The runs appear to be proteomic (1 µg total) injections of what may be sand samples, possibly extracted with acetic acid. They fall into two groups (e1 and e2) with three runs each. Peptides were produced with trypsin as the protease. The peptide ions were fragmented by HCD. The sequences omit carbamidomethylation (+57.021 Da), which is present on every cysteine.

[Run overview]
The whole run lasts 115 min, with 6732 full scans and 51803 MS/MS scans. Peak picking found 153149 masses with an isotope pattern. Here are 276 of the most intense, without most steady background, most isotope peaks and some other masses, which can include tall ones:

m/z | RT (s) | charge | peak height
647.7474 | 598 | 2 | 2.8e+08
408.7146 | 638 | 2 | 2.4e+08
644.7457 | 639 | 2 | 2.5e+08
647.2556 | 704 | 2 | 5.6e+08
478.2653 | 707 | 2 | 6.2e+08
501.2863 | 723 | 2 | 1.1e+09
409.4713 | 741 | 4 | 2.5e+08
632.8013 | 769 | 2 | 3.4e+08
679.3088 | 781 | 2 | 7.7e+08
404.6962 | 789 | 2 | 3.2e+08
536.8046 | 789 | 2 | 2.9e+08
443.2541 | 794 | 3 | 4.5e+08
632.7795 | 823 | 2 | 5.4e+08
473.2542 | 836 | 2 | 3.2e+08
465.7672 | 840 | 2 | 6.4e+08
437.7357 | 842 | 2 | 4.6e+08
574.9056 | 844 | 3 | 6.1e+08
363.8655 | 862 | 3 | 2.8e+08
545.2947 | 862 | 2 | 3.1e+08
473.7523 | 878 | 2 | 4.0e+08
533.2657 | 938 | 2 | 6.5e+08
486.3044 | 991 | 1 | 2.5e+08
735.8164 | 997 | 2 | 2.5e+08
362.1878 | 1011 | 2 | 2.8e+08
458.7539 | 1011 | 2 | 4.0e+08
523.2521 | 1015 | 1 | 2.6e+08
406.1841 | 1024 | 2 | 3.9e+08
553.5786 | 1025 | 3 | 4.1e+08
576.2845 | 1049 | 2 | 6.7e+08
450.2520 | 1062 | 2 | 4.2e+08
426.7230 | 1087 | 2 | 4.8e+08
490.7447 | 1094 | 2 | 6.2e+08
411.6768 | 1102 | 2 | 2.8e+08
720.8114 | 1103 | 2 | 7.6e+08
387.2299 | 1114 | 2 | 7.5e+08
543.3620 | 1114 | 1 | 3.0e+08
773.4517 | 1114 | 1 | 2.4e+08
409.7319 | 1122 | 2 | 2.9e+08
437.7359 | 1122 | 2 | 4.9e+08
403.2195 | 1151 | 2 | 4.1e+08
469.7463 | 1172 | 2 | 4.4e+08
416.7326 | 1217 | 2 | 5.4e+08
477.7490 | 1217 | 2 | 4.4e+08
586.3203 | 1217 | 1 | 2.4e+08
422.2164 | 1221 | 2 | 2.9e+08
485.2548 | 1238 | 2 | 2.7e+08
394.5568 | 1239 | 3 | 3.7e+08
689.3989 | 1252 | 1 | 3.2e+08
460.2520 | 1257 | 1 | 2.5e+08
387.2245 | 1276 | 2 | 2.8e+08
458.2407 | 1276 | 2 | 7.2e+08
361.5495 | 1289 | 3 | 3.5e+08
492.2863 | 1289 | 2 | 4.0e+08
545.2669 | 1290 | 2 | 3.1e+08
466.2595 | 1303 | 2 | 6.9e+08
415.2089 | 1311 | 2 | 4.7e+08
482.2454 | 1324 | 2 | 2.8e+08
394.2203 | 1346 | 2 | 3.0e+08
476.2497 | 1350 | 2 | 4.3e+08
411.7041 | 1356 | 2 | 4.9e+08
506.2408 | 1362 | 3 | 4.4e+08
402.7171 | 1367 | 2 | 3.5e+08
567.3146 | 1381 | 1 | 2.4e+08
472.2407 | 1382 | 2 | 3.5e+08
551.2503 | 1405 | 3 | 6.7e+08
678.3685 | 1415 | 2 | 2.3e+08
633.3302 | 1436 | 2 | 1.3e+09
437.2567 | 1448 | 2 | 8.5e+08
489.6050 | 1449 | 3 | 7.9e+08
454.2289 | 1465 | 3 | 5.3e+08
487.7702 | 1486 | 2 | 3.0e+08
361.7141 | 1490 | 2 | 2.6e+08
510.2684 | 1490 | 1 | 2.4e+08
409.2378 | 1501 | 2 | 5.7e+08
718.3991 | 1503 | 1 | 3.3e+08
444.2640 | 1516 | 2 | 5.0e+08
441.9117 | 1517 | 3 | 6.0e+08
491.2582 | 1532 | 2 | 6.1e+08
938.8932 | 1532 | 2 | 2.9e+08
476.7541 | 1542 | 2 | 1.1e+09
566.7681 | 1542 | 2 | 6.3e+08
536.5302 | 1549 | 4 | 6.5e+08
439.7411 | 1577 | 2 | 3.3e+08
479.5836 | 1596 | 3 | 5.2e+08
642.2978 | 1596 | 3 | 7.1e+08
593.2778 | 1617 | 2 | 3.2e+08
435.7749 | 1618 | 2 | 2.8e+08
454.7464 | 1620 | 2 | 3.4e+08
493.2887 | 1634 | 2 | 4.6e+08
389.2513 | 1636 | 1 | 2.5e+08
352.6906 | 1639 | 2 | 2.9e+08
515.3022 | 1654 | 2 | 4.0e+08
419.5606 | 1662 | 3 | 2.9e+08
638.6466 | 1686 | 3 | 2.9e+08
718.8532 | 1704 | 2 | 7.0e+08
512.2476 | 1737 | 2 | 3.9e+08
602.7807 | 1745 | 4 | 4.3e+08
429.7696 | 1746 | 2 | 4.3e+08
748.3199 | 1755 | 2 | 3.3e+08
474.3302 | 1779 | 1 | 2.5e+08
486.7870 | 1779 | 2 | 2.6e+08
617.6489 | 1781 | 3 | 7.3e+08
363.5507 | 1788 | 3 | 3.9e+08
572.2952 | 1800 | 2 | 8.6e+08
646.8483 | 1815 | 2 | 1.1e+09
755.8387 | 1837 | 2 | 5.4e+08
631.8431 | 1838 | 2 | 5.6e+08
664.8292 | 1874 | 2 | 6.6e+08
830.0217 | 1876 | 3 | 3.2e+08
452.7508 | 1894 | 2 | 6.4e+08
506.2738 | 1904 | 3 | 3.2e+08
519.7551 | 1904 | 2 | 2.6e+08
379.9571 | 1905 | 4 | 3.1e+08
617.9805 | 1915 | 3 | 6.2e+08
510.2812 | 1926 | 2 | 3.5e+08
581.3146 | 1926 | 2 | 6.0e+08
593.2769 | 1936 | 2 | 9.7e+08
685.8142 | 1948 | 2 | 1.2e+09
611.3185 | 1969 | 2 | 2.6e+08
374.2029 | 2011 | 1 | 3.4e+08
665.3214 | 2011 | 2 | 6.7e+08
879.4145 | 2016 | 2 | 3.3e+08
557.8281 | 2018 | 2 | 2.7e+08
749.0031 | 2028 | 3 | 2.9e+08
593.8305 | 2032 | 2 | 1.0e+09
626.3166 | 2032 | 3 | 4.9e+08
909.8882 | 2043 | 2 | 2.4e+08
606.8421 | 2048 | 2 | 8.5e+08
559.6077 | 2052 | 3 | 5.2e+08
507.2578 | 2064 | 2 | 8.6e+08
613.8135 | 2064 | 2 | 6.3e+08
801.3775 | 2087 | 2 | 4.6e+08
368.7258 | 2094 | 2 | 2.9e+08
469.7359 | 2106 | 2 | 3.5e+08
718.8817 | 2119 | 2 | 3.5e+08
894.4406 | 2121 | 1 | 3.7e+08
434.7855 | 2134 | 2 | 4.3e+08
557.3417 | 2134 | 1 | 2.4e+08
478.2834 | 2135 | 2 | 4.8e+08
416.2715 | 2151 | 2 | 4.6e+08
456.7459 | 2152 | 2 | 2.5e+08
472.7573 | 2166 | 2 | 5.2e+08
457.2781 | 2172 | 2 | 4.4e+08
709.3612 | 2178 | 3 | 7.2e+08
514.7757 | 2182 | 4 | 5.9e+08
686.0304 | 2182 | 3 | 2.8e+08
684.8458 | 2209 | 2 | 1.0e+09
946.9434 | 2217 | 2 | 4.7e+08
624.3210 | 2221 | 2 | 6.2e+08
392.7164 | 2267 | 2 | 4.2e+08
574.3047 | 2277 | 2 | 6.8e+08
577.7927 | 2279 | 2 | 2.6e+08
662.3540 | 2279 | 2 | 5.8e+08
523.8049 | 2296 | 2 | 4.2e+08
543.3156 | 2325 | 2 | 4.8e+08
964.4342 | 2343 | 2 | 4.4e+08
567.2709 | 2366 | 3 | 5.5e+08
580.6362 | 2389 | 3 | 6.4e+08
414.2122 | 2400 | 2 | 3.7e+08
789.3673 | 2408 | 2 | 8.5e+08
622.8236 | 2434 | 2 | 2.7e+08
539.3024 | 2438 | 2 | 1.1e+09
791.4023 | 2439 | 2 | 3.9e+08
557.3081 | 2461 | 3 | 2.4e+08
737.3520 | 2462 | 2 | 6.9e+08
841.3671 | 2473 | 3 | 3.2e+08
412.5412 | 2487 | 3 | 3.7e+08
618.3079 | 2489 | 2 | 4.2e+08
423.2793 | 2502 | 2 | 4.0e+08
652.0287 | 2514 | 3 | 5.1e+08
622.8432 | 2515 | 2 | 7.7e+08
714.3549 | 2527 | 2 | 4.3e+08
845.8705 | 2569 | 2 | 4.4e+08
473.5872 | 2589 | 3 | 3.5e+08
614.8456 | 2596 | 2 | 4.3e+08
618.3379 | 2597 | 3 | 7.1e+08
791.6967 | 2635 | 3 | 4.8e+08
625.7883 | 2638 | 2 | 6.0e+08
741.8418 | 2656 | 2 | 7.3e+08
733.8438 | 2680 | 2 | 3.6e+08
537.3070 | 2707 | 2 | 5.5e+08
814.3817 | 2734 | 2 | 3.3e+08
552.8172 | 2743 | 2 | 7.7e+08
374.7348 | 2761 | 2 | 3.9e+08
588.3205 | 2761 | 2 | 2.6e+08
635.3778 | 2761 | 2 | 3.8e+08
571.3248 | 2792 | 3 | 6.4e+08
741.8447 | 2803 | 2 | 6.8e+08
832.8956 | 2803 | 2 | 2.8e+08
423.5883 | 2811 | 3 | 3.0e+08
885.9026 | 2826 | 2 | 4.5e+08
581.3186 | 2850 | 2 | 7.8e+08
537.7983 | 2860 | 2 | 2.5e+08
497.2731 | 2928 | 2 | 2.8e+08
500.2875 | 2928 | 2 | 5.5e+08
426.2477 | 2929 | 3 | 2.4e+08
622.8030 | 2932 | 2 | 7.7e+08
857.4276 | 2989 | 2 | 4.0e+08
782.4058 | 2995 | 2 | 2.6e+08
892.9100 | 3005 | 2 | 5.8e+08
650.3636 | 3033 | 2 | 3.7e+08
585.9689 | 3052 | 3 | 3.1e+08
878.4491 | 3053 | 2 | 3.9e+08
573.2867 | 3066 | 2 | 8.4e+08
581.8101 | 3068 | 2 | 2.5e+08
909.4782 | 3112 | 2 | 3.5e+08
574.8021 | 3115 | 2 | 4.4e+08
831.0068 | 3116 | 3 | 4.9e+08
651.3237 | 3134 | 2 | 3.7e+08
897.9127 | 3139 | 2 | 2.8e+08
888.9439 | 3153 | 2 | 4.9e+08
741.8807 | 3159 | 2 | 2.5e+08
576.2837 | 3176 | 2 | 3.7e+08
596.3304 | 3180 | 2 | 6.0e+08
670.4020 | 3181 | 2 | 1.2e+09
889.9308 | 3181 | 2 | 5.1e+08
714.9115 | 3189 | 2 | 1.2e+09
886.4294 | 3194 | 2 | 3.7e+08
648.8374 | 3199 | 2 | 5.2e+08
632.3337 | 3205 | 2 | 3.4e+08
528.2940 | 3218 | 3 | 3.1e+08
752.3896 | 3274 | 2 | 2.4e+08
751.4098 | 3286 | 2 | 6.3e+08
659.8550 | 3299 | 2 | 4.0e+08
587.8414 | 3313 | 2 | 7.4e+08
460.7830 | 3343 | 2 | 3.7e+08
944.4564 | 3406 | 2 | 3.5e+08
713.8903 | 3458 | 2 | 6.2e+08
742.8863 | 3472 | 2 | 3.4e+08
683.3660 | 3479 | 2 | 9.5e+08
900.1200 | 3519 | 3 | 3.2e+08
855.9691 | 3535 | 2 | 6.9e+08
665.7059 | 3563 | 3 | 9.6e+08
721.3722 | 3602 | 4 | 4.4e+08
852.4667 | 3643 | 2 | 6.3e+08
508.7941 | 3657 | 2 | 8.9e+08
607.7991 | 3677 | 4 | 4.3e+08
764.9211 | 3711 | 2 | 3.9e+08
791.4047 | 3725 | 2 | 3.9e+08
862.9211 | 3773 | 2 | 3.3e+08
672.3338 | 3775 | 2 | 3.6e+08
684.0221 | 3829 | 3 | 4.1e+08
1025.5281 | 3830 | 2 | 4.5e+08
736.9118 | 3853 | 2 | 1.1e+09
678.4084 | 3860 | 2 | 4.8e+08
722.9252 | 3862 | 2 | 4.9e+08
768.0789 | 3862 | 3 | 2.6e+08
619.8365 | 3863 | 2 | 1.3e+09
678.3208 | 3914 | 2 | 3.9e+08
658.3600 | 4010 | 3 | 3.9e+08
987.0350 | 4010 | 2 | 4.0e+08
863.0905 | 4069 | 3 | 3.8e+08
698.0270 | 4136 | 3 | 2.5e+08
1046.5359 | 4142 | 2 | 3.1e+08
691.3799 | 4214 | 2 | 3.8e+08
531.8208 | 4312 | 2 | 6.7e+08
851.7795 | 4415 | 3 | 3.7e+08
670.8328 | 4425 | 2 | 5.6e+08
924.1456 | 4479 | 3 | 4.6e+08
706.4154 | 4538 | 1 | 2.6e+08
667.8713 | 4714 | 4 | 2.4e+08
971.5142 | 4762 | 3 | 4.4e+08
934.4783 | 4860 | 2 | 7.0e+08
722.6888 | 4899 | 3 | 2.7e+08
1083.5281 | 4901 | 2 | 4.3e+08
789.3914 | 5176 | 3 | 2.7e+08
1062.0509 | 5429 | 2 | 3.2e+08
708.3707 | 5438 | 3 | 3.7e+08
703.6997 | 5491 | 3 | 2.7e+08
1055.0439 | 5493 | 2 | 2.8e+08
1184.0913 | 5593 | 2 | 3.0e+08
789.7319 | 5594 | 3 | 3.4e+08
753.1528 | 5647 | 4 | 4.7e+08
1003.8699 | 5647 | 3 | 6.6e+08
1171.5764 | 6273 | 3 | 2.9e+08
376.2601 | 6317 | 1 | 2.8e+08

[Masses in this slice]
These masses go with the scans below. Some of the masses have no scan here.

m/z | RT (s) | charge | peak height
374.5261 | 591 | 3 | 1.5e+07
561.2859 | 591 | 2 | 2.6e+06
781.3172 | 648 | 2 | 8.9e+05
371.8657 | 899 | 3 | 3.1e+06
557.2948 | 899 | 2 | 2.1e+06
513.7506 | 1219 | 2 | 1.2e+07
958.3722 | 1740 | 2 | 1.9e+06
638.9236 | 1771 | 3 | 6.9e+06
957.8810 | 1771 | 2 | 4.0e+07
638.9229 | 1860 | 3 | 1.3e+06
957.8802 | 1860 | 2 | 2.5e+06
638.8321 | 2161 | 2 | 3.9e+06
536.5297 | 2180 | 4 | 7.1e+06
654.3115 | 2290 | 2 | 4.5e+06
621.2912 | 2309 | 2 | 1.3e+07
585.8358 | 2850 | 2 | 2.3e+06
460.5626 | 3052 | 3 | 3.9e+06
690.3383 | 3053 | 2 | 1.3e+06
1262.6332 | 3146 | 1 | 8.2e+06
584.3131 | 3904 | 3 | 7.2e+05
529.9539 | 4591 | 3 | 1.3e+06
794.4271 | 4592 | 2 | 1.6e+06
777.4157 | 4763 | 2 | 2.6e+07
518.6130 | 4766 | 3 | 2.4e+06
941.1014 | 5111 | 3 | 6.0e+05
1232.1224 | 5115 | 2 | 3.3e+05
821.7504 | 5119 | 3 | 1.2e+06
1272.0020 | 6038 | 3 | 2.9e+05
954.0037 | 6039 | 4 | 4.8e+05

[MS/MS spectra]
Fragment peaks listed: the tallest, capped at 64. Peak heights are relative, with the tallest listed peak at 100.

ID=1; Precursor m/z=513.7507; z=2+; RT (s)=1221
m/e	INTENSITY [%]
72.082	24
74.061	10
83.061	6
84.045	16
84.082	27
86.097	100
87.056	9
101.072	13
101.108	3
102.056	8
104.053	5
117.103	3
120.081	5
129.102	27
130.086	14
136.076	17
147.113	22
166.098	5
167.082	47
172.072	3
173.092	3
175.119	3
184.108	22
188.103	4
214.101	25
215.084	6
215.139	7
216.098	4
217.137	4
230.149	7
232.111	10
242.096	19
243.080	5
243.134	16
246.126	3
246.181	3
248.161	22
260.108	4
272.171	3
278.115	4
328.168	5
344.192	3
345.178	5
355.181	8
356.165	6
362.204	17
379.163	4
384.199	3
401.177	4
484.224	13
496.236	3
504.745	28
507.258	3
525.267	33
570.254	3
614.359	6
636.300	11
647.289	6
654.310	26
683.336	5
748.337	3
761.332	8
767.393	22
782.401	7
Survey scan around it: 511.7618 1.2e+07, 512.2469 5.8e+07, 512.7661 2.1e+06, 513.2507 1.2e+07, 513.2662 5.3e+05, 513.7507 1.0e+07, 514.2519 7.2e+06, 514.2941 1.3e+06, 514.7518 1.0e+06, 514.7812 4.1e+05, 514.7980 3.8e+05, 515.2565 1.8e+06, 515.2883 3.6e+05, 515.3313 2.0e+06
Potential peptides:
1. QMLEYNTK, probability 0.99
Annotation: 74.061 imm. T | 84.045 imm. E-H2O | 84.082 imm. K-NH3 | 86.097 imm. L/I | 87.056 imm. N | 101.072 a1 | 101.108 imm. K | 102.056 imm. E | 104.053 imm. M | 129.102 y1-H2O | 130.086 y1-NH3 | 136.076 imm. Y | 147.113 y1 | 188.103 int. NT-CO | 215.139 int. LE-CO | 216.098 int. NT | 230.149 y2-H2O | 232.111 a2 | 242.096 b2-H2O | 243.080 b2-NH3 | 243.134 int. LE | 248.161 y2 | 260.108 b2 | 278.115 int. YN | 344.192 y3-H2O | 345.178 y3-NH3 | 355.181 b3-H2O | 356.165 b3-NH3 | 362.204 y3 | 379.163 int. YNT | 384.199 y6^2 | 484.224 b4-H2O | 504.745 parent-H2O^2 | 507.258 y4-H2O | 525.267 y4 | 636.300 y5-H2O | 647.289 b5-H2O | 654.310 y5 | 761.332 b6-H2O | 767.393 y6

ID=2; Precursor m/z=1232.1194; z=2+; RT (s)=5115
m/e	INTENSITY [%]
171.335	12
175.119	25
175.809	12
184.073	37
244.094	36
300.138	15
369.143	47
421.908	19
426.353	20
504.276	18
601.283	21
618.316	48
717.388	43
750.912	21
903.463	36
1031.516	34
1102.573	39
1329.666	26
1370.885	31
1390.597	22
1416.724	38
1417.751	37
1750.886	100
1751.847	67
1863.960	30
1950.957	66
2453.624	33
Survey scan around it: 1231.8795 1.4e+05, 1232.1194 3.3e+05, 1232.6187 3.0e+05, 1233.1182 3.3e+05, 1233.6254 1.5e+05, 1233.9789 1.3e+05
Potential peptides:
1. GVDQLSLGNYSNLAQWVNTLDR, probability 0.99
Annotation: 175.119 y1 | 244.094 int. DQ | 504.276 y4 | 601.283 y5-NH3 | 618.316 y5 | 717.388 y6 | 903.463 y7 | 1031.516 y8 | 1102.573 y9 | 1329.666 y11 | 1416.724 y12 | 1750.886 y15 | 1863.960 y16 | 1950.957 y17

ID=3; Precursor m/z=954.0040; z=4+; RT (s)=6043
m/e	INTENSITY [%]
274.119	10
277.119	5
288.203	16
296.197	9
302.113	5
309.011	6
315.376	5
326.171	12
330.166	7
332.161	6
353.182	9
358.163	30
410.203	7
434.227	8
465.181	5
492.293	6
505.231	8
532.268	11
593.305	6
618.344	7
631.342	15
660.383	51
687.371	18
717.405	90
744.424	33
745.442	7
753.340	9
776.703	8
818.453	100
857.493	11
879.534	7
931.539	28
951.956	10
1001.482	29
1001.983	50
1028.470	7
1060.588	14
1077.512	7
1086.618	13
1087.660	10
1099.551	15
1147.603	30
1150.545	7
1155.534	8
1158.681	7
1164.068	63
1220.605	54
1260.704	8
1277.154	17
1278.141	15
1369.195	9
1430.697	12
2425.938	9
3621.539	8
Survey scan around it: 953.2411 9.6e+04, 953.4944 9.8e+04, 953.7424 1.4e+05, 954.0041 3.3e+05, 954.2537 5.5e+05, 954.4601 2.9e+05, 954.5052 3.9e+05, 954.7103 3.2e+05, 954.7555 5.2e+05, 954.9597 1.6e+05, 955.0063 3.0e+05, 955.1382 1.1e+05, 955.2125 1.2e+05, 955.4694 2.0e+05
Potential peptides:
1. VPFNYINEDGTTTALEHVPVEILLSEITGPAAFVR, probability 0.90
Annotation: 296.197 int. VPV | 326.171 int. PVE | 330.166 int. LSE | 492.293 y4 | 660.383 y6 | 717.405 y7 | 818.453 y8 | 931.539 y9 | 951.956 b17^2 | 1001.482 b18^2 | 1001.983 b18^2+i | 1060.588 y10 | 1099.551 b20^2 | 1147.603 y11 | 1155.534 b21-NH3^2 | 1164.068 b21^2 | 1220.605 b22^2 | 1260.704 y12 | 1277.154 b23^2

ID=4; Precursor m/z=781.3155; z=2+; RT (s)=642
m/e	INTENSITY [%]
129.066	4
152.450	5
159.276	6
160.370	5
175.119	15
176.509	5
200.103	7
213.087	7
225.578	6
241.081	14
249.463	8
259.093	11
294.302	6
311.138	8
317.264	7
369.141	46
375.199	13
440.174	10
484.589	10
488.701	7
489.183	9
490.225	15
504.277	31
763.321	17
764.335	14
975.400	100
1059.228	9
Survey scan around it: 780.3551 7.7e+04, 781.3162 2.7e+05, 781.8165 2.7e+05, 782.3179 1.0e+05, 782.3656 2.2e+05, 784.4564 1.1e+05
Potential peptides:
1. EEQAEPDGTDDAER, probability 0.90
Annotation: 175.119 y1 | 200.103 int. QA | 213.087 int. PD | 241.081 b2-H2O | 259.093 b2 | 369.141 b3-H2O | 375.199 y3 | 440.174 b4-H2O | 490.225 y4 | 763.321 y7 | 975.400 y9

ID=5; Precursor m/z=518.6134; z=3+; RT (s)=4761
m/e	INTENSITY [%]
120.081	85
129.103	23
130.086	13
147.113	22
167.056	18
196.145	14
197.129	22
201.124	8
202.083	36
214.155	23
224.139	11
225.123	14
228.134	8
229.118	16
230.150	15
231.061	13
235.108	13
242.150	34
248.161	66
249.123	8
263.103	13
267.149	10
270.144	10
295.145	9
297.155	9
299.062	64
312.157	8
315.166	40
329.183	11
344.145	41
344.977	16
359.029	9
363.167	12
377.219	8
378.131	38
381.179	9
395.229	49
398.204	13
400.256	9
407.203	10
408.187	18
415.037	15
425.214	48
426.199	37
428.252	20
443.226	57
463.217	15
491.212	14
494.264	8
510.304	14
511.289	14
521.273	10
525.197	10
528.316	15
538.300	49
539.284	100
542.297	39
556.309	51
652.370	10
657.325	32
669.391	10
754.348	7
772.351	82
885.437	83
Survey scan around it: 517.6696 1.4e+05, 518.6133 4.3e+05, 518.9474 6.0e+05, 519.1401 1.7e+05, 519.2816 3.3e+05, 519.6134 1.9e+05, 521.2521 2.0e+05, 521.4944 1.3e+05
Potential peptides:
1. QLSNLLLDDFFTK, probability 0.99
Annotation: 120.081 imm. F | 129.103 y1-H2O | 130.086 y1-NH3 | 147.113 y1 | 201.124 int. LS | 202.083 int. SN | 214.155 a2 | 224.139 b2-H2O | 225.123 b2-NH3 | 228.134 int. NL | 229.118 int. LD | 230.150 y2-H2O | 231.061 int. DD | 235.108 int. DF-CO | 242.150 b2 | 248.161 y2 | 249.123 int. FT | 263.103 int. DF | 267.149 int. FF-CO | 295.145 int. FF | 297.155 int. LSN-H2O | 312.157 b3-NH3 | 315.166 int. LSN | 329.183 b3 | 344.145 int. LDD | 377.219 y3-H2O | 378.131 int. DDF | 395.229 y3 | 425.214 b4-H2O | 426.199 b4-NH3 | 428.252 int. LSNL | 443.226 b4 | 491.212 int. LDDF | 525.197 int. DDFF | 528.316 a5 | 538.300 b5-H2O | 539.284 b5-NH3 | 542.297 y4 | 556.309 b5 | 652.370 b6-NH3 | 657.325 y5 | 669.391 b6 | 754.348 y6-H2O | 772.351 y6 | 885.437 y7

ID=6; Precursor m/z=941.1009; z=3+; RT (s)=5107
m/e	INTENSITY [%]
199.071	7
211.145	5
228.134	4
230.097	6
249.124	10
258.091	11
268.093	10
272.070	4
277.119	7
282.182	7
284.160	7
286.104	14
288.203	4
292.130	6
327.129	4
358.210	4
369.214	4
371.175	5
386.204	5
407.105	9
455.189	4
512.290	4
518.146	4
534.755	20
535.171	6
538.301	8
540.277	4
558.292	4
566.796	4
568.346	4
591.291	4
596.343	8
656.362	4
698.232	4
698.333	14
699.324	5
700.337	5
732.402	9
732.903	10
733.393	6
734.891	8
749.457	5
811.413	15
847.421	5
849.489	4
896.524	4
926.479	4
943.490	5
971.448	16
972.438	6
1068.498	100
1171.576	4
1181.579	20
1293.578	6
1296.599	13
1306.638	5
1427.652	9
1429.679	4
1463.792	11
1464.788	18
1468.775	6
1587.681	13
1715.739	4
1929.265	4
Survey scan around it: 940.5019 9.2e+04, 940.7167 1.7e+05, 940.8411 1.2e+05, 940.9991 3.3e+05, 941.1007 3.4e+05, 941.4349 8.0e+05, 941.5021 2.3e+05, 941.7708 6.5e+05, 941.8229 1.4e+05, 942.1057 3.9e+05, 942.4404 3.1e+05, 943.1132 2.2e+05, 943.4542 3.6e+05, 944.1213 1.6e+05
Potential peptides:
1. EFAPIASNIYQCMDLPCLCSYLR, probability 0.99
Annotation: 211.145 int. PI | 228.134 int. NI | 230.097 int. PC-CO | 249.124 a2 | 258.091 int. PC | 277.119 b2 | 282.182 int. API | 288.203 y2 | 292.130 int. YQ | 369.214 int. PIAS | 371.175 int. LPC | 386.204 int. IASN | 407.105 int. CMD | 534.755 y8^2 | 538.301 y4 | 540.277 b5-H2O | 558.292 b5 | 591.291 y9^2 | 596.343 int. PIASNI | 698.333 y5 | 811.413 y6 | 943.490 b9 | 971.448 y7 | 1068.498 y8 | 1181.579 y9 | 1296.599 y10 | 1427.652 y11 | 1587.681 y12 | 1715.739 y13

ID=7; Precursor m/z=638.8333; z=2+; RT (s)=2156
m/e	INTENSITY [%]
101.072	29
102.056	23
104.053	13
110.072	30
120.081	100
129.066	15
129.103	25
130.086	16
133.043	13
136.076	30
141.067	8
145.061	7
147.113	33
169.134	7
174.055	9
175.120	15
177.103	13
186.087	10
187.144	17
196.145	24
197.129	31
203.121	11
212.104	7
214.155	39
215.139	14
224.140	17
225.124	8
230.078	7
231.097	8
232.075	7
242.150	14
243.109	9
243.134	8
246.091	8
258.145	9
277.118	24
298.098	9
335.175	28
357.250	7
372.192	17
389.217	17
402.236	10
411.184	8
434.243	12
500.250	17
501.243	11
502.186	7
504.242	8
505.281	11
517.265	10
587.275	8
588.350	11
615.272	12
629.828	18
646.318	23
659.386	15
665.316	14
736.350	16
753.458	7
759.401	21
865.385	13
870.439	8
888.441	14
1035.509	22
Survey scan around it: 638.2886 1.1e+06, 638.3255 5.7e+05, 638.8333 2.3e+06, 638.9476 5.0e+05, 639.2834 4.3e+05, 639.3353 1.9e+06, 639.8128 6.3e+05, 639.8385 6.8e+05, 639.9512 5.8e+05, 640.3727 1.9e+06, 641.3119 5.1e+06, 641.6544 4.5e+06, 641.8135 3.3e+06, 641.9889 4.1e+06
Potential peptides:
1. QLFEIEQNQK, probability 0.99
Annotation: 101.072 a1 | 102.056 imm. E | 120.081 imm. F | 129.103 y1-H2O | 130.086 y1-NH3 | 147.113 y1 | 214.155 a2 | 215.139 int. EI-CO | 224.140 b2-H2O | 225.124 b2-NH3 | 242.150 b2 | 243.109 int. QN | 243.134 int. EI | 258.145 y2-NH3 | 277.118 int. FE | 372.192 b3-NH3 | 389.217 b3 | 500.250 b4-H2O | 501.243 b4-NH3 | 517.265 y4 | 629.828 parent-H2O^2 | 646.318 y5 | 759.401 y6 | 870.439 b7-H2O | 888.441 b7 | 1035.509 y8
Apparently also in the isolation window: GFCHLYSGQEACAVGMK [z=3] - 335.175 y3 | 434.243 y4 | 502.186 b4 | 505.281 y5 | 615.272 b5 | 736.350 y7 | 865.385 y8

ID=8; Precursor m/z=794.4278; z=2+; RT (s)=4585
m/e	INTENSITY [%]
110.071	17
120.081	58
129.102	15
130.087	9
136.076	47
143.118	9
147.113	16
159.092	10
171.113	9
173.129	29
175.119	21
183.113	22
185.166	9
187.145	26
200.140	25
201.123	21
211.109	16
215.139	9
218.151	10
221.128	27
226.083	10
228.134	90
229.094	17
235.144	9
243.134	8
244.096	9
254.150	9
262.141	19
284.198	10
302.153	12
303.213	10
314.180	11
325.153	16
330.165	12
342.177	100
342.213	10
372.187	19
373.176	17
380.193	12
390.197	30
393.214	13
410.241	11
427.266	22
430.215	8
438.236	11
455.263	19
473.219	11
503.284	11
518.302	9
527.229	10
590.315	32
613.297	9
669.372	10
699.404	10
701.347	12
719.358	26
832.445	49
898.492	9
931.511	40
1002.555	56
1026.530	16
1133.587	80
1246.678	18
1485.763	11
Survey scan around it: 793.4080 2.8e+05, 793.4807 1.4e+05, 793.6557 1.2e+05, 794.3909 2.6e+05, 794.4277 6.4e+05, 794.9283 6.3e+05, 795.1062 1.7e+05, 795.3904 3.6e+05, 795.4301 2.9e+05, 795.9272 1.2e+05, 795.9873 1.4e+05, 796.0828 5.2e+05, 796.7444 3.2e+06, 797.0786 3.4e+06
Potential peptides:
1. LNNIMAVIESIQDK, probability 0.99
Annotation: 129.102 y1-H2O | 130.087 y1-NH3 | 143.118 int. AV-CO | 147.113 y1 | 171.113 int. AV | 173.129 int. SI-CO | 183.113 int. SI-H2O | 200.140 a2 | 201.123 int. SI | 211.109 b2-NH3 | 215.139 int. IE-CO | 228.134 b2 | 229.094 int. NN | 243.134 int. IE | 262.141 y2 | 284.198 int. AVI | 302.153 int. MAV | 314.180 a3 | 325.153 b3-NH3 | 330.165 int. IES | 342.177 b3 | 372.187 y3-H2O | 373.176 y3-NH3 | 390.197 y3 | 427.266 a4 | 430.215 int. NIMA | 438.236 b4-NH3 | 455.263 b4 | 473.219 int. NNIM | 503.284 y4 | 590.315 y5 | 701.347 y6-H2O | 719.358 y6 | 832.445 y7 | 931.511 y8 | 1002.555 y9 | 1133.587 y10 | 1246.678 y11

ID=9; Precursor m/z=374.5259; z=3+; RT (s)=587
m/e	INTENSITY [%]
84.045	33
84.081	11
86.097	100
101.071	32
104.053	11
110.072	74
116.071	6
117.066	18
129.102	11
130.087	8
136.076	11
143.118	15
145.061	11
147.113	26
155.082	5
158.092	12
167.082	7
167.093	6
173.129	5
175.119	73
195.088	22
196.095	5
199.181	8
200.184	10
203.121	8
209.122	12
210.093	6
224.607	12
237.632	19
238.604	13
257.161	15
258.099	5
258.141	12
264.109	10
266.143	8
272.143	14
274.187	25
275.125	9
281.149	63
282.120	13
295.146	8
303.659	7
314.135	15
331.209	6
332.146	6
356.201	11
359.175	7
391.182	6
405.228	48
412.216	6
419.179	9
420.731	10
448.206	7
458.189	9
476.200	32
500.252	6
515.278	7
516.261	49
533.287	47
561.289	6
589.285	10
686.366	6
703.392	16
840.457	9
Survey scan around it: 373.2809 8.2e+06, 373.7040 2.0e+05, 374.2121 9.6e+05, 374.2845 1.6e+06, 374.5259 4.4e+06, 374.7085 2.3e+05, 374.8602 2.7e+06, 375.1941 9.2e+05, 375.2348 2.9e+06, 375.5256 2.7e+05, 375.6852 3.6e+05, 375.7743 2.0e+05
Potential peptides:
1. SGHHGIQMVR, probability 0.99
Annotation: 84.045 imm. Q-NH3 | 86.097 imm. L/I | 101.071 imm. Q | 104.053 imm. M | 110.072 imm. H | 117.066 a2 | 145.061 b2 | 158.092 y1-NH3 | 167.093 int. GH-CO | 175.119 y1 | 195.088 int. GH | 210.093 b4^2 | 238.604 b5^2 | 257.161 y2-NH3 | 264.109 b3-H2O | 274.187 y2 | 275.125 int. HH | 282.120 b3 | 295.146 b6^2 | 332.146 int. GHH | 359.175 b7^2 | 391.182 a4 | 405.228 y3 | 412.216 y7-NH3^2 | 419.179 b4 | 420.731 y7^2 | 448.206 a5 | 458.189 b5-H2O | 476.200 b5 | 515.278 y4-H2O | 516.261 y4-NH3 | 533.287 y4 | 561.289 parent^2 | 589.285 b6 | 686.366 y6-NH3 | 703.392 y6 | 840.457 y7

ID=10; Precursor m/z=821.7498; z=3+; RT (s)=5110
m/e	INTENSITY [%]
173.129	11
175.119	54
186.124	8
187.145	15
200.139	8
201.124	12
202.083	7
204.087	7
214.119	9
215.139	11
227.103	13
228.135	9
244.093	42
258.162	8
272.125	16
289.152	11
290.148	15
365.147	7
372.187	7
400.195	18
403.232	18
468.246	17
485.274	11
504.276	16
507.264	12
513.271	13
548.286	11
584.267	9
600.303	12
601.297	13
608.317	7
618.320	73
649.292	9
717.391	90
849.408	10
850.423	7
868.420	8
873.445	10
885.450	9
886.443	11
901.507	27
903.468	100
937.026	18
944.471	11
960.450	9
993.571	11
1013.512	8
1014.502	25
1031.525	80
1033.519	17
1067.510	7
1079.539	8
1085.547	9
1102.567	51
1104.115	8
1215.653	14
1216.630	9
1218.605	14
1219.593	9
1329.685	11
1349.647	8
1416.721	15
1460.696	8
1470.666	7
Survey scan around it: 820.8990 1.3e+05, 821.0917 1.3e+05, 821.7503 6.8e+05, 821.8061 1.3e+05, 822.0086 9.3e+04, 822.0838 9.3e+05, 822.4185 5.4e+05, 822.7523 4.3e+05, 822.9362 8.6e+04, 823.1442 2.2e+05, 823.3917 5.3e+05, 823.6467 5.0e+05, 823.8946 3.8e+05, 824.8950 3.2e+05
Same neutral mass as scan 2, at another charge and at about the same time. Shared peaks include that scan's y4, y5, y6, y7, y8, y9, y11 and y12.
Potential peptides:
1. GVDQLSLGNYSNLAQWVNTLDR, probability 0.99
Annotation: 173.129 int. LS-CO | 175.119 y1 | 186.124 int. VN-CO | 187.145 int. TL-CO | 200.139 int. NL-CO | 201.124 int. LS | 202.083 int. SN | 214.119 int. VN | 215.139 int. TL | 228.135 int. NL | 244.093 int. DQ | 272.125 b3 | 290.148 y2 | 365.147 int. NYS | 372.187 int. SLGN | 403.232 y3 | 485.274 a5 | 504.276 y4 | 507.264 y8-H2O^2 | 513.271 b5 | 600.303 b6 | 601.297 y5-NH3 | 608.317 y10^2 | 618.320 y5 | 717.391 y6 | 885.450 y7-H2O | 886.443 y7-NH3 | 903.468 y7 | 1013.512 y8-H2O | 1014.502 y8-NH3 | 1031.525 y8 | 1085.547 y9-NH3 | 1102.567 y9 | 1215.653 y10 | 1329.685 y11 | 1416.721 y12

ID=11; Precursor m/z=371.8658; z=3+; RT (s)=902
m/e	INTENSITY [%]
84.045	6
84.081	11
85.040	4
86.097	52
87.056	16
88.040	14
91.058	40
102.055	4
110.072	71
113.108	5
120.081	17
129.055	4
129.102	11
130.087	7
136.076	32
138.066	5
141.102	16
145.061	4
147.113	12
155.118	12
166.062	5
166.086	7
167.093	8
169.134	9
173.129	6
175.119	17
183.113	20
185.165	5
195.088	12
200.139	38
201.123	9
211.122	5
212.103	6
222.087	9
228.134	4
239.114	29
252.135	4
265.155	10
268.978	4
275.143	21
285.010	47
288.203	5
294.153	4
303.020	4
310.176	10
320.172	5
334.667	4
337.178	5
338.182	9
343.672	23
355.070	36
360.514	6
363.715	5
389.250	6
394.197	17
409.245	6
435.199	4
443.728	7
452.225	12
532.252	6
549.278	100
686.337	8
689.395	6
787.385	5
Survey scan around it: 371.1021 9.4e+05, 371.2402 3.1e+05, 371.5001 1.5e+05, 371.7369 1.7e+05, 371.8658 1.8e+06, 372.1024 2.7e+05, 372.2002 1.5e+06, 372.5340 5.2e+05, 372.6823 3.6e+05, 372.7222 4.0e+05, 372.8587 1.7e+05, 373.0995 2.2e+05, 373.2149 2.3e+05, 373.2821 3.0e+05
Potential peptides:
1. NLVTHPNYR, probability 0.99
Annotation: 86.097 imm. L/I | 87.056 a1 | 110.072 imm. H | 136.076 imm. Y | 173.129 int. VT-CO | 175.119 y1 | 183.113 int. VT-H2O | 200.139 a2 | 201.123 int. VT | 212.103 int. PN | 228.134 b2 | 239.114 int. TH | 275.143 y4^2 | 310.176 b3-NH3 | 320.172 y2-H2O | 338.182 y2 | 343.672 y5^2 | 394.197 y6^2 | 435.199 y3-NH3 | 443.728 y7^2 | 452.225 y3 | 532.252 y4-NH3 | 549.278 y4 | 686.337 y5 | 787.385 y6

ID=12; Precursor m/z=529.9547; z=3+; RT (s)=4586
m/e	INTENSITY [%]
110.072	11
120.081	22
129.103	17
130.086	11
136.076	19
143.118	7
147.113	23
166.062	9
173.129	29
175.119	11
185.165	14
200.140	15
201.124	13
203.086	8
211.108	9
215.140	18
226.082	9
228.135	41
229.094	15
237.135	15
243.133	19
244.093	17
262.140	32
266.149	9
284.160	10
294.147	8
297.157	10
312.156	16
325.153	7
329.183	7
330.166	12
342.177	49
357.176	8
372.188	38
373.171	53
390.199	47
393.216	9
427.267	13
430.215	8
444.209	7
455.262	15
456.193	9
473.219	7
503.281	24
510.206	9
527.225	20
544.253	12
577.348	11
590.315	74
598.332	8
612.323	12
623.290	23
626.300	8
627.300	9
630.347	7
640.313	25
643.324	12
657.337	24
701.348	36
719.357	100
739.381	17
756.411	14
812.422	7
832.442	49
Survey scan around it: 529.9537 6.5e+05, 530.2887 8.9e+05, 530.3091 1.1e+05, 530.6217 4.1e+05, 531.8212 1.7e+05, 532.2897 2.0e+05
Same neutral mass as scan 8, at another charge and at about the same time. Recurring here: scan 8's b4, y1, y2, y3, y4, y5, y6 and y7.
Potential peptides:
1. LNNIMAVIESIQDK, probability 0.99
Annotation: 129.103 y1-H2O | 130.086 y1-NH3 | 147.113 y1 | 173.129 int. SI-CO | 200.140 a2 | 201.124 int. SI | 203.086 int. MA | 211.108 b2-NH3 | 215.140 int. IE-CO | 228.135 b2 | 229.094 int. NN | 243.133 int. IE | 244.093 int. QD | 262.140 y2 | 312.156 int. IES-H2O | 325.153 b3-NH3 | 329.183 int. SIQ | 330.166 int. IES | 342.177 b3 | 357.176 int. IQD | 372.188 y3-H2O | 373.171 y3-NH3 | 390.199 y3 | 427.267 a4 | 430.215 int. NIMA | 444.209 int. SIQD | 455.262 b4 | 473.219 int. NNIM | 503.281 y4 | 590.315 y5 | 640.313 b6-NH3 | 657.337 b6 | 701.348 y6-H2O | 719.357 y6 | 739.381 b7-NH3 | 756.411 b7 | 832.442 y7

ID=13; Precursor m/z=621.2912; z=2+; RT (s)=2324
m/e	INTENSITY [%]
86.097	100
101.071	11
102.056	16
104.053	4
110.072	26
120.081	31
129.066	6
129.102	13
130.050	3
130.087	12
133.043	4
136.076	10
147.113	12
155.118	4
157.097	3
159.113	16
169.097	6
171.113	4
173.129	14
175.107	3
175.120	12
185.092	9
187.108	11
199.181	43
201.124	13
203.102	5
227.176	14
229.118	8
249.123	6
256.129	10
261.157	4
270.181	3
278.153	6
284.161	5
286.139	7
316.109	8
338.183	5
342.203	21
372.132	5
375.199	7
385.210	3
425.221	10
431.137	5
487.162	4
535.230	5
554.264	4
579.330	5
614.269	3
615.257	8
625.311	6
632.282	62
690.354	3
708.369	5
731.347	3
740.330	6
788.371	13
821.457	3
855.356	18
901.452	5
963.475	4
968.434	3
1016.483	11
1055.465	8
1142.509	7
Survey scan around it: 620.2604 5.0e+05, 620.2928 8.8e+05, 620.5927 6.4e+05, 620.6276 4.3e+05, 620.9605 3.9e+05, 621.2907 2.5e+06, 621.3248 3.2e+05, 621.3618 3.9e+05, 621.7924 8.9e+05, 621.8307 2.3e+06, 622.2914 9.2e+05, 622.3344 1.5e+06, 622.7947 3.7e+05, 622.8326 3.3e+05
Potential peptides:
1. VSSIDDAEFMK, probability 0.99
Annotation: 86.097 imm. L/I | 102.056 imm. E | 104.053 imm. M | 120.081 imm. F | 129.102 y1-H2O | 130.087 y1-NH3 | 147.113 y1 | 159.113 a2 | 169.097 b2-H2O | 187.108 b2 | 256.129 b3-H2O | 278.153 y2 | 425.221 y3 | 554.264 y4 | 625.311 y5 | 740.330 y6 | 855.356 y7 | 968.434 y8 | 1055.465 y9 | 1142.509 y10
Apparently also in the isolation window: LIDIGVPCNNK [z=2] - 227.176 b2 | 261.157 y2 | 342.203 b3 | 375.199 y3 | 535.230 y4 | 632.282 y5 | 731.347 y6 | 788.371 y7 | 901.452 y8 | 1016.483 y9

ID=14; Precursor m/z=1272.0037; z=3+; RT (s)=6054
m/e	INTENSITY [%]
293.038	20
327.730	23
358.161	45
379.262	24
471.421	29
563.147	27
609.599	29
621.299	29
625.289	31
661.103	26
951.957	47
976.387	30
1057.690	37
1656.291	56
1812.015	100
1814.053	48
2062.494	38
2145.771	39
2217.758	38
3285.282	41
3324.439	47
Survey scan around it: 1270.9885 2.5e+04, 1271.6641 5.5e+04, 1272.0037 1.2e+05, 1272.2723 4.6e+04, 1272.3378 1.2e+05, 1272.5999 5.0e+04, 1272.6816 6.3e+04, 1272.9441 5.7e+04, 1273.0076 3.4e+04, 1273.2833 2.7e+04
Potential peptides:
1. VPFNYINEDGTTTALEHVPVEILLSEITGPAAFVR isolated at M+1, probability 0.55
Annotation: 621.299 b5 | 951.957 b17^2 | 1812.015 y17

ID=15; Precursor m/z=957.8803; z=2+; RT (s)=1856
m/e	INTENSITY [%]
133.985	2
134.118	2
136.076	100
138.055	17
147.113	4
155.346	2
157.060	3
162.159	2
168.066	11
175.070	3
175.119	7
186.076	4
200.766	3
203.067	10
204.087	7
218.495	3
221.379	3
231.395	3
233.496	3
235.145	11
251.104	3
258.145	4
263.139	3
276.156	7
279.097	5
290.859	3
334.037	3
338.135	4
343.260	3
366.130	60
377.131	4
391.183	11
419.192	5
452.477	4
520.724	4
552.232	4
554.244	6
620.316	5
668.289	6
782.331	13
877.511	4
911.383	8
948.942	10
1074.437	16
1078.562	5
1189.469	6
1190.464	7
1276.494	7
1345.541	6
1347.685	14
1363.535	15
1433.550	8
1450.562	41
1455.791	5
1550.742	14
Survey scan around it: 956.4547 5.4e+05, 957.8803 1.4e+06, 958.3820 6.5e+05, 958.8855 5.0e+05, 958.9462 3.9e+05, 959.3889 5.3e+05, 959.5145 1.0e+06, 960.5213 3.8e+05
Potential peptides:
1. SDYVSSSDYENNYDEK, probability 0.99
Annotation: 136.076 imm. Y | 147.113 y1 | 175.070 a2 | 203.067 b2 | 235.145 int. YV-CO | 251.104 int. DY-CO | 258.145 y2-H2O | 263.139 int. YV | 276.156 y2 | 279.097 int. DY | 338.135 a3 | 366.130 b3 | 377.131 int. SSSD | 391.183 y3 | 552.232 b5 | 554.244 y4 | 668.289 y5 | 782.331 y6 | 911.383 y7 | 1074.437 y8 | 1189.469 y9 | 1190.464 y9+i | 1276.494 y10 | 1363.535 y11 | 1433.550 y12-NH3 | 1450.562 y12

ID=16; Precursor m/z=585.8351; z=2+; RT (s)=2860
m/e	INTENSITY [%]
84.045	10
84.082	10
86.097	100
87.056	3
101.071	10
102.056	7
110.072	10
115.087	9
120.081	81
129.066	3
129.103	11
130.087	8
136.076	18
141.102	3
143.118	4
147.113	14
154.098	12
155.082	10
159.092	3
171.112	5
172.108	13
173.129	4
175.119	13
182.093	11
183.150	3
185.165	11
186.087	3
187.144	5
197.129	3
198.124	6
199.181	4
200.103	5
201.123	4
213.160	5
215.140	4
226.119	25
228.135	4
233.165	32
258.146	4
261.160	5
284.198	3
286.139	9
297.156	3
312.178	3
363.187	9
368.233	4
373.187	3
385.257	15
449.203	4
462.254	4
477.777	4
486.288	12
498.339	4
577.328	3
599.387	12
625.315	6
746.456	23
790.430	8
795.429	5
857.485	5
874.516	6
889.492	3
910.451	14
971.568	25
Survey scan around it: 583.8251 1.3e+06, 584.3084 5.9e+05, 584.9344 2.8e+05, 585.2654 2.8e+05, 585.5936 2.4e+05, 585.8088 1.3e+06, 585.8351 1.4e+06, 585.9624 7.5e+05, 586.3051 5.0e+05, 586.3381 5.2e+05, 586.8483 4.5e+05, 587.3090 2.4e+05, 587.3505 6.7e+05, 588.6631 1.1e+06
Potential peptides:
1. QAPQFTIPLR, probability 0.99
Annotation: 84.045 imm. Q-NH3 | 86.097 imm. L/I | 101.071 a1 | 120.081 imm. F | 172.108 a2 | 175.119 y1 | 182.093 b2-H2O | 187.144 int. TI-CO | 197.129 int. TI-H2O | 198.124 int. PQ-CO | 200.103 b2 | 215.140 int. TI | 226.119 int. PQ | 297.156 b3 | 368.233 y3-NH3 | 373.187 int. PQF | 385.257 y3 | 477.777 y8-NH3^2 | 486.288 y8^2 | 498.339 y4 | 577.328 parent-NH3^2 | 599.387 y5 | 746.456 y6 | 857.485 y7-NH3 | 874.516 y7 | 971.568 y8

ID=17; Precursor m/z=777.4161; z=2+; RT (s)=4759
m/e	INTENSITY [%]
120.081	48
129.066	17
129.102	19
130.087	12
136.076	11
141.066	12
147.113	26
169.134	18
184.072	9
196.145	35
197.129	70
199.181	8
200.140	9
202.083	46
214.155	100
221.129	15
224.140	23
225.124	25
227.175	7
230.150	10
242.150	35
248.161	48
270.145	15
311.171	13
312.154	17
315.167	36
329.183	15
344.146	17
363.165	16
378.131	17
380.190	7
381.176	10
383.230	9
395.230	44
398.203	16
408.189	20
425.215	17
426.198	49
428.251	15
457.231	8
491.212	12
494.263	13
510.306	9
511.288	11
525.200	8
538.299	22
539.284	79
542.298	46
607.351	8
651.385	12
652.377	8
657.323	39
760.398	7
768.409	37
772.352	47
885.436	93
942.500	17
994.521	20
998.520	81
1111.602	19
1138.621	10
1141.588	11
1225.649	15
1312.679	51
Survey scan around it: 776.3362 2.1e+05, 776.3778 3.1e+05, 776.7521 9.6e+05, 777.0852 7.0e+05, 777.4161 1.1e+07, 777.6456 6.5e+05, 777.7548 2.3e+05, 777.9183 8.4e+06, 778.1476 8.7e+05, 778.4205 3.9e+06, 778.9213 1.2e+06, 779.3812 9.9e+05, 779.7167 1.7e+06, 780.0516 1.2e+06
The same neutral mass as scan 5, in a different charge state and at about the same time. Shared peaks include scan 5's b3, y1, y2, y3, y4, y5, y6 and y7.
Potential peptides:
1. QLSNLLLDDFFTK, probability 0.99
Annotation: 120.081 imm. F | 129.102 y1-H2O | 130.087 y1-NH3 | 147.113 y1 | 184.072 int. SN-H2O | 199.181 int. LL-CO | 202.083 int. SN | 214.155 a2 | 224.140 b2-H2O | 225.124 b2-NH3 | 227.175 int. LL | 230.150 y2-H2O | 242.150 b2 | 248.161 y2 | 311.171 b3-H2O | 312.154 b3-NH3 | 315.167 int. LSN | 329.183 b3 | 344.146 int. LDD | 378.131 int. DDF | 395.230 y3 | 425.215 b4-H2O | 426.198 b4-NH3 | 428.251 int. LSNL | 457.231 int. LLDD | 491.212 int. LDDF | 525.200 int. DDFF | 538.299 b5-H2O | 539.284 b5-NH3 | 542.298 y4 | 651.385 b6-H2O | 657.323 y5 | 768.409 parent-H2O^2 | 772.352 y6 | 885.436 y7 | 994.521 b9-H2O | 998.520 y8 | 1111.602 y9 | 1141.588 b10-H2O | 1225.649 y10 | 1312.679 y11

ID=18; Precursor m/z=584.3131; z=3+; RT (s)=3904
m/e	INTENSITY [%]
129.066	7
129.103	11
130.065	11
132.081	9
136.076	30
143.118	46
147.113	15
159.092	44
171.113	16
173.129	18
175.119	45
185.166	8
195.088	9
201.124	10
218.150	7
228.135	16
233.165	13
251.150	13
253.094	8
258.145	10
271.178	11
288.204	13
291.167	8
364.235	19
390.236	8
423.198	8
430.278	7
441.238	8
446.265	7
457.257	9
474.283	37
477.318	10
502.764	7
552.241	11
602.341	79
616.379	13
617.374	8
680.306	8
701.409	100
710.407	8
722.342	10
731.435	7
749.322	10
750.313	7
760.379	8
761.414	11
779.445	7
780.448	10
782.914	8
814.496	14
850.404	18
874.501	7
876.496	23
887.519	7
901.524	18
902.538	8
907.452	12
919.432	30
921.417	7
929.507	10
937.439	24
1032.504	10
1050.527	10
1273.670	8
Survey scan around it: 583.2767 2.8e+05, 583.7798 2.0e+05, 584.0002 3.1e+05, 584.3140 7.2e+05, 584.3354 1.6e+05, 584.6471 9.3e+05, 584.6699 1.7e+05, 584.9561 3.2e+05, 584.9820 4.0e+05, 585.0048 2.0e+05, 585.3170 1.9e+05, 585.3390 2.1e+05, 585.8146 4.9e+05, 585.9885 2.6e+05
Potential peptides:
1. GILGHDEQSLVQWLR, probability 0.99
Annotation: 143.118 a2 | 159.092 imm. W | 171.113 b2 | 173.129 int. SL-CO | 175.119 y1 | 195.088 int. GH | 201.124 int. SL | 228.135 int. VQ | 253.094 int. HD | 271.178 y2-NH3 | 288.204 y2 | 423.198 int. LGHD | 457.257 y3-NH3 | 474.283 y3 | 602.341 y4 | 701.409 y5 | 722.342 b7 | 814.496 y6 | 850.404 b8 | 901.524 y7 | 919.432 b9-H2O | 937.439 b9 | 1032.504 b10-H2O | 1050.527 b10 | 1273.670 y10

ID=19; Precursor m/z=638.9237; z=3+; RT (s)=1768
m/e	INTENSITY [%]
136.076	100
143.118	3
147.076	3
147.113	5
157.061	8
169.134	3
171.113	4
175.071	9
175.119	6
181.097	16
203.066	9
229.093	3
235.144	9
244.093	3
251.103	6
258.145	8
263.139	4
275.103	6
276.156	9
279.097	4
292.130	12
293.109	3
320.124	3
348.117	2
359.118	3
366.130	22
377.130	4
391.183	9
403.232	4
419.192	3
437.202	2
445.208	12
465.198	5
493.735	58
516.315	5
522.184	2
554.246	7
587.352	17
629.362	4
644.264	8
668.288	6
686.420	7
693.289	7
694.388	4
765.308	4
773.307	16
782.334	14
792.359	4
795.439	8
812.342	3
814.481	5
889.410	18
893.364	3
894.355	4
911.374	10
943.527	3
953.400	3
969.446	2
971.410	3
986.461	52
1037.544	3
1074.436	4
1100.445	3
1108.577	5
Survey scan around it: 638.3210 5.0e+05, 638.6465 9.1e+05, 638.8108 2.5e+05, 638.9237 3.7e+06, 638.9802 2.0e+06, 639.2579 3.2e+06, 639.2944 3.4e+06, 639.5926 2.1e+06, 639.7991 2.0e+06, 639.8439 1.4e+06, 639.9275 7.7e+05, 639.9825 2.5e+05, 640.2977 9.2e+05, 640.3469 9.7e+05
The same neutral mass as scan 15, at another charge. Recurring here: that scan's y1, y2, y3, y4, y5, y6, y7 and y8.
Potential peptides:
1. SDYVSSSDYENNYDEK, probability 0.99
Annotation: 136.076 imm. Y | 147.113 y1 | 175.071 a2 | 203.066 b2 | 258.145 y2-H2O | 276.156 y2 | 348.117 b3-H2O | 366.130 b3 | 377.130 int. SSSD | 391.183 y3 | 437.202 a4 | 465.198 b4 | 522.184 int. DYEN | 554.246 y4 | 668.288 y5 | 765.308 y6-NH3 | 782.334 y6 | 893.364 y7-H2O | 894.355 y7-NH3 | 911.374 y7 | 1074.436 y8
Apparently also in the isolation window: REQDDEPTEQVAIVER [z=3] - 175.119 y1 | 403.232 y3 | 516.315 y4 | 587.352 y5 | 644.264 b5 | 686.420 y6 | 773.307 b6 | 814.481 y7 | 943.527 y8 | 971.410 b8 | 1100.445 b9

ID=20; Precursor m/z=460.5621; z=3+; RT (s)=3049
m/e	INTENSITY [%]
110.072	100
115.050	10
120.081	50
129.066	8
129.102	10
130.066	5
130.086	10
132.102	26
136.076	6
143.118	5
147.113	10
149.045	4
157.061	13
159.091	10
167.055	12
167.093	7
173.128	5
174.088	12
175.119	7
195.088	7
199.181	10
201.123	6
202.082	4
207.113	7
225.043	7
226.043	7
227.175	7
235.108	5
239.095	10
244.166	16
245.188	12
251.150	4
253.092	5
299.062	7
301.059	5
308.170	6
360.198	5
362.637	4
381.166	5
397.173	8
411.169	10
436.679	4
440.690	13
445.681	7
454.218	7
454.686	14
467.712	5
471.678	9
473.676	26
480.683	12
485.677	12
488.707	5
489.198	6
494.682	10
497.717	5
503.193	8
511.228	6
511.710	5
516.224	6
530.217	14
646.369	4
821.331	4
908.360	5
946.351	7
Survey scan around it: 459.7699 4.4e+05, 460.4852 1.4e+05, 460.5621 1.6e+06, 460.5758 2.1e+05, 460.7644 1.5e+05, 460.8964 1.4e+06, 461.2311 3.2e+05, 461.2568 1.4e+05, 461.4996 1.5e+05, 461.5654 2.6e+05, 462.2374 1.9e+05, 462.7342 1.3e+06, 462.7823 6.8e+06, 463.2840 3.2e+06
Potential peptides:
1. NSSDHTWGHLLL, probability 0.90
Annotation: 110.072 imm. H | 132.102 y1 | 159.091 imm. W | 174.088 a2 | 202.082 b2 | 227.175 y2-H2O | 245.188 y2 | 308.170 int. GHL | 381.166 int. WGH | 503.193 b9-NH3^2 | 511.710 b9^2

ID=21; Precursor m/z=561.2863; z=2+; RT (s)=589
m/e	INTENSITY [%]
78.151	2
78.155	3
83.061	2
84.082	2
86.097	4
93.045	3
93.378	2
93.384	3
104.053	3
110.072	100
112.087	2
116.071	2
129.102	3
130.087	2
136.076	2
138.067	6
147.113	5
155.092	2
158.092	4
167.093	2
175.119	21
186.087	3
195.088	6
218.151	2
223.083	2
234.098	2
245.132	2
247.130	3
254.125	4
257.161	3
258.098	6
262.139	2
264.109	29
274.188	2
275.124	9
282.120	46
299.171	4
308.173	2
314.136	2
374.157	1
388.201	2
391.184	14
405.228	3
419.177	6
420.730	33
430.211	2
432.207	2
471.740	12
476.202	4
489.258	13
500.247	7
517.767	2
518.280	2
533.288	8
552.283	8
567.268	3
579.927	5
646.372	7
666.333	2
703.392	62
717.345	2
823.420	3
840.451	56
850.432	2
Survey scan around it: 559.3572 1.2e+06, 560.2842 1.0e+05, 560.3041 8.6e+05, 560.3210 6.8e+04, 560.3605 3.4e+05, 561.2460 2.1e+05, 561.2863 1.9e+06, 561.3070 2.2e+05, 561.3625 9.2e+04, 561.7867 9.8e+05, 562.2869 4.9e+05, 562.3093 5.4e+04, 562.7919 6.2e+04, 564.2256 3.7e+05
Same neutral mass as scan 9, in a different charge state and at about the same time. Recurring here: that scan's b5, y1, y2, y3, y4, y6, y7 and y7^2.
Potential peptides:
1. SGHHGIQMVR, probability 0.99
Annotation: 86.097 imm. L/I | 104.053 imm. M | 110.072 imm. H | 112.087 imm. R-NH3 | 158.092 y1-NH3 | 167.093 int. GH-CO | 175.119 y1 | 195.088 int. GH | 247.130 int. HH-CO | 254.125 a3 | 257.161 y2-NH3 | 264.109 b3-H2O | 274.188 y2 | 275.124 int. HH | 282.120 b3 | 299.171 int. GIQ | 308.173 int. HGI | 388.201 y3-NH3 | 391.184 a4 | 405.228 y3 | 419.177 b4 | 420.730 y7^2 | 430.211 int. GIQM | 476.202 b5 | 489.258 y8^2 | 517.767 y9^2 | 533.288 y4 | 552.283 parent-H2O^2 | 646.372 y5 | 703.392 y6 | 717.345 b7 | 823.420 y7-NH3 | 840.451 y7

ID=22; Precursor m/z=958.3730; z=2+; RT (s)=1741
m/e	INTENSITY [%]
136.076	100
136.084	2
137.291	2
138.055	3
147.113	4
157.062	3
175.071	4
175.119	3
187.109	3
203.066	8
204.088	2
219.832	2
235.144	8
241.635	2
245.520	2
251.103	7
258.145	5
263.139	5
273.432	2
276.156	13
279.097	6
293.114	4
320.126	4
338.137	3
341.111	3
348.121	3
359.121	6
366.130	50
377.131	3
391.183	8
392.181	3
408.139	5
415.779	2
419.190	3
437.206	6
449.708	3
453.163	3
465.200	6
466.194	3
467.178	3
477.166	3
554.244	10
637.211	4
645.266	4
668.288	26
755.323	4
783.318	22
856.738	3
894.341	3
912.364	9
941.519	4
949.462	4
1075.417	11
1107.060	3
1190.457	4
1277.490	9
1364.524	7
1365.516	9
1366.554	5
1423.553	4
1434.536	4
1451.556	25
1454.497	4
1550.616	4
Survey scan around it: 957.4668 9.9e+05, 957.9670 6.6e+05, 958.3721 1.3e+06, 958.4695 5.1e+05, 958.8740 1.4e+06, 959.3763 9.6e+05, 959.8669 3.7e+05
Compared with scan 19, the neutral mass is about 0.98 Da heavier. The peaks in common include scan 19's b2, b3, b4, y1, y2, y3, y4 and y5. Moved by the same mass: that scan's y6 to 783.318, y7 to 912.364, y8 to 1075.417.
Potential peptides:
1. SDYVSSSDYEN(deam)NYDEK, probability 0.95
Annotation: 136.076 imm. Y | 147.113 y1 | 175.071 a2 | 187.109 int. VS | 203.066 b2 | 235.144 int. YV-CO | 251.103 int. DY-CO | 258.145 y2-H2O | 263.139 int. YV | 276.156 y2 | 279.097 int. DY | 293.114 int. YE | 338.137 a3 | 341.111 int. EN(deam)N-H2O | 348.121 b3-H2O | 359.121 int. EN(deam)N | 366.130 b3 | 377.131 int. SSSD | 391.183 y3 | 408.139 int. DYE | 437.206 a4 | 453.163 int. SSDY | 465.200 b4 | 554.244 y4 | 668.288 y5 | 783.318 y6 | 894.341 y7-H2O | 912.364 y7 | 1075.417 y8 | 1190.457 y9 | 1277.490 y10 | 1364.524 y11 | 1434.536 y12-NH3 | 1451.556 y12 | 1550.616 y13

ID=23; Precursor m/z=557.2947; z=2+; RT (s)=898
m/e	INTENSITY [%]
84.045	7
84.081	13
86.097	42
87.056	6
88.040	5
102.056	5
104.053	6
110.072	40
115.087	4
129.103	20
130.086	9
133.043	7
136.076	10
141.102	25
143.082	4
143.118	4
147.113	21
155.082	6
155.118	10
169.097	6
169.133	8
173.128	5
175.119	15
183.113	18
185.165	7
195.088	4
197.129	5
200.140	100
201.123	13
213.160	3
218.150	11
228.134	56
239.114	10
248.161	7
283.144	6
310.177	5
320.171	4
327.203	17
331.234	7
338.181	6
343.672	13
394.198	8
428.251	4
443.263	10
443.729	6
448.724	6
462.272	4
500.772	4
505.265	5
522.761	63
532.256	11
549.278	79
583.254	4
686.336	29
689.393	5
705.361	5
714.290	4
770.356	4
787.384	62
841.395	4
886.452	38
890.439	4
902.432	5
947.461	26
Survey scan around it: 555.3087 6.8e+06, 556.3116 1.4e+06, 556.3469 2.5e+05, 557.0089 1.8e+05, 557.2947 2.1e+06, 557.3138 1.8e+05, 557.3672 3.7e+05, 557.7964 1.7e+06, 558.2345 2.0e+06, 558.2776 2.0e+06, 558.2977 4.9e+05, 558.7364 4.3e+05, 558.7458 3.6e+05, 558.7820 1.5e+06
The same neutral mass as scan 11, at another charge and at about the same time. Recurring here: scan 11's y1, y2, y4, y5, y5^2, y6, y6^2 and y7^2.
Potential peptides:
1. NLVTHPNYR, probability 0.99
Annotation: 86.097 imm. L/I | 87.056 a1 | 110.072 imm. H | 136.076 imm. Y | 173.128 int. VT-CO | 175.119 y1 | 183.113 int. VT-H2O | 185.165 int. LV-CO | 200.140 a2 | 201.123 int. VT | 213.160 int. LV | 228.134 b2 | 239.114 int. TH | 310.177 b3-NH3 | 320.171 y2-H2O | 327.203 b3 | 338.181 y2 | 343.672 y5^2 | 394.198 y6^2 | 428.251 b4 | 443.729 y7^2 | 532.256 y4-NH3 | 549.278 y4 | 686.336 y5 | 770.356 y6-NH3 | 787.384 y6 | 886.452 y7

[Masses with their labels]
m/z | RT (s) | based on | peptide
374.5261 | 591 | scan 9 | SGHHGIQMVR
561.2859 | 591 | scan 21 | SGHHGIQMVR
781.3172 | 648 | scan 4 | EEQAEPDGTDDAER
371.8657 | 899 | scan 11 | NLVTHPNYR
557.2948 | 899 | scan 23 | NLVTHPNYR
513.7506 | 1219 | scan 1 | QMLEYNTK
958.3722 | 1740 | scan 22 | SDYVSSSDYEN(deam)NYDEK
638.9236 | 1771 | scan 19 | SDYVSSSDYENNYDEK
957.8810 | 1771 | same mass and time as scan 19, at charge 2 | SDYVSSSDYENNYDEK
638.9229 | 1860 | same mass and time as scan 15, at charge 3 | SDYVSSSDYENNYDEK
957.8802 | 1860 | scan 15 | SDYVSSSDYENNYDEK
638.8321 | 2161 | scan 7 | QLFEIEQNQK
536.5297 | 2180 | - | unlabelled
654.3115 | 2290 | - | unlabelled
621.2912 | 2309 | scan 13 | VSSIDDAEFMK
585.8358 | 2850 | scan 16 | QAPQFTIPLR
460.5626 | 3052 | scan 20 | NSSDHTWGHLLL
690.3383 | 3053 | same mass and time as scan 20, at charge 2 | NSSDHTWGHLLL
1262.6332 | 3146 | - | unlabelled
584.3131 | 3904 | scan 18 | GILGHDEQSLVQWLR
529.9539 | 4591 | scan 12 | LNNIMAVIESIQDK
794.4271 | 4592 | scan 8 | LNNIMAVIESIQDK
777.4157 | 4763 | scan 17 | QLSNLLLDDFFTK
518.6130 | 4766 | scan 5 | QLSNLLLDDFFTK
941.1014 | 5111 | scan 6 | EFAPIASNIYQCMDLPCLCSYLR
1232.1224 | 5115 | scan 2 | GVDQLSLGNYSNLAQWVNTLDR
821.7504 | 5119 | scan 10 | GVDQLSLGNYSNLAQWVNTLDR
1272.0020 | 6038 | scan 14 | VPFNYINEDGTTTALEHVPVEILLSEITGPAAFVR isolated at M+1 (uncertain)
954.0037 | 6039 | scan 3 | VPFNYINEDGTTTALEHVPVEILLSEITGPAAFVR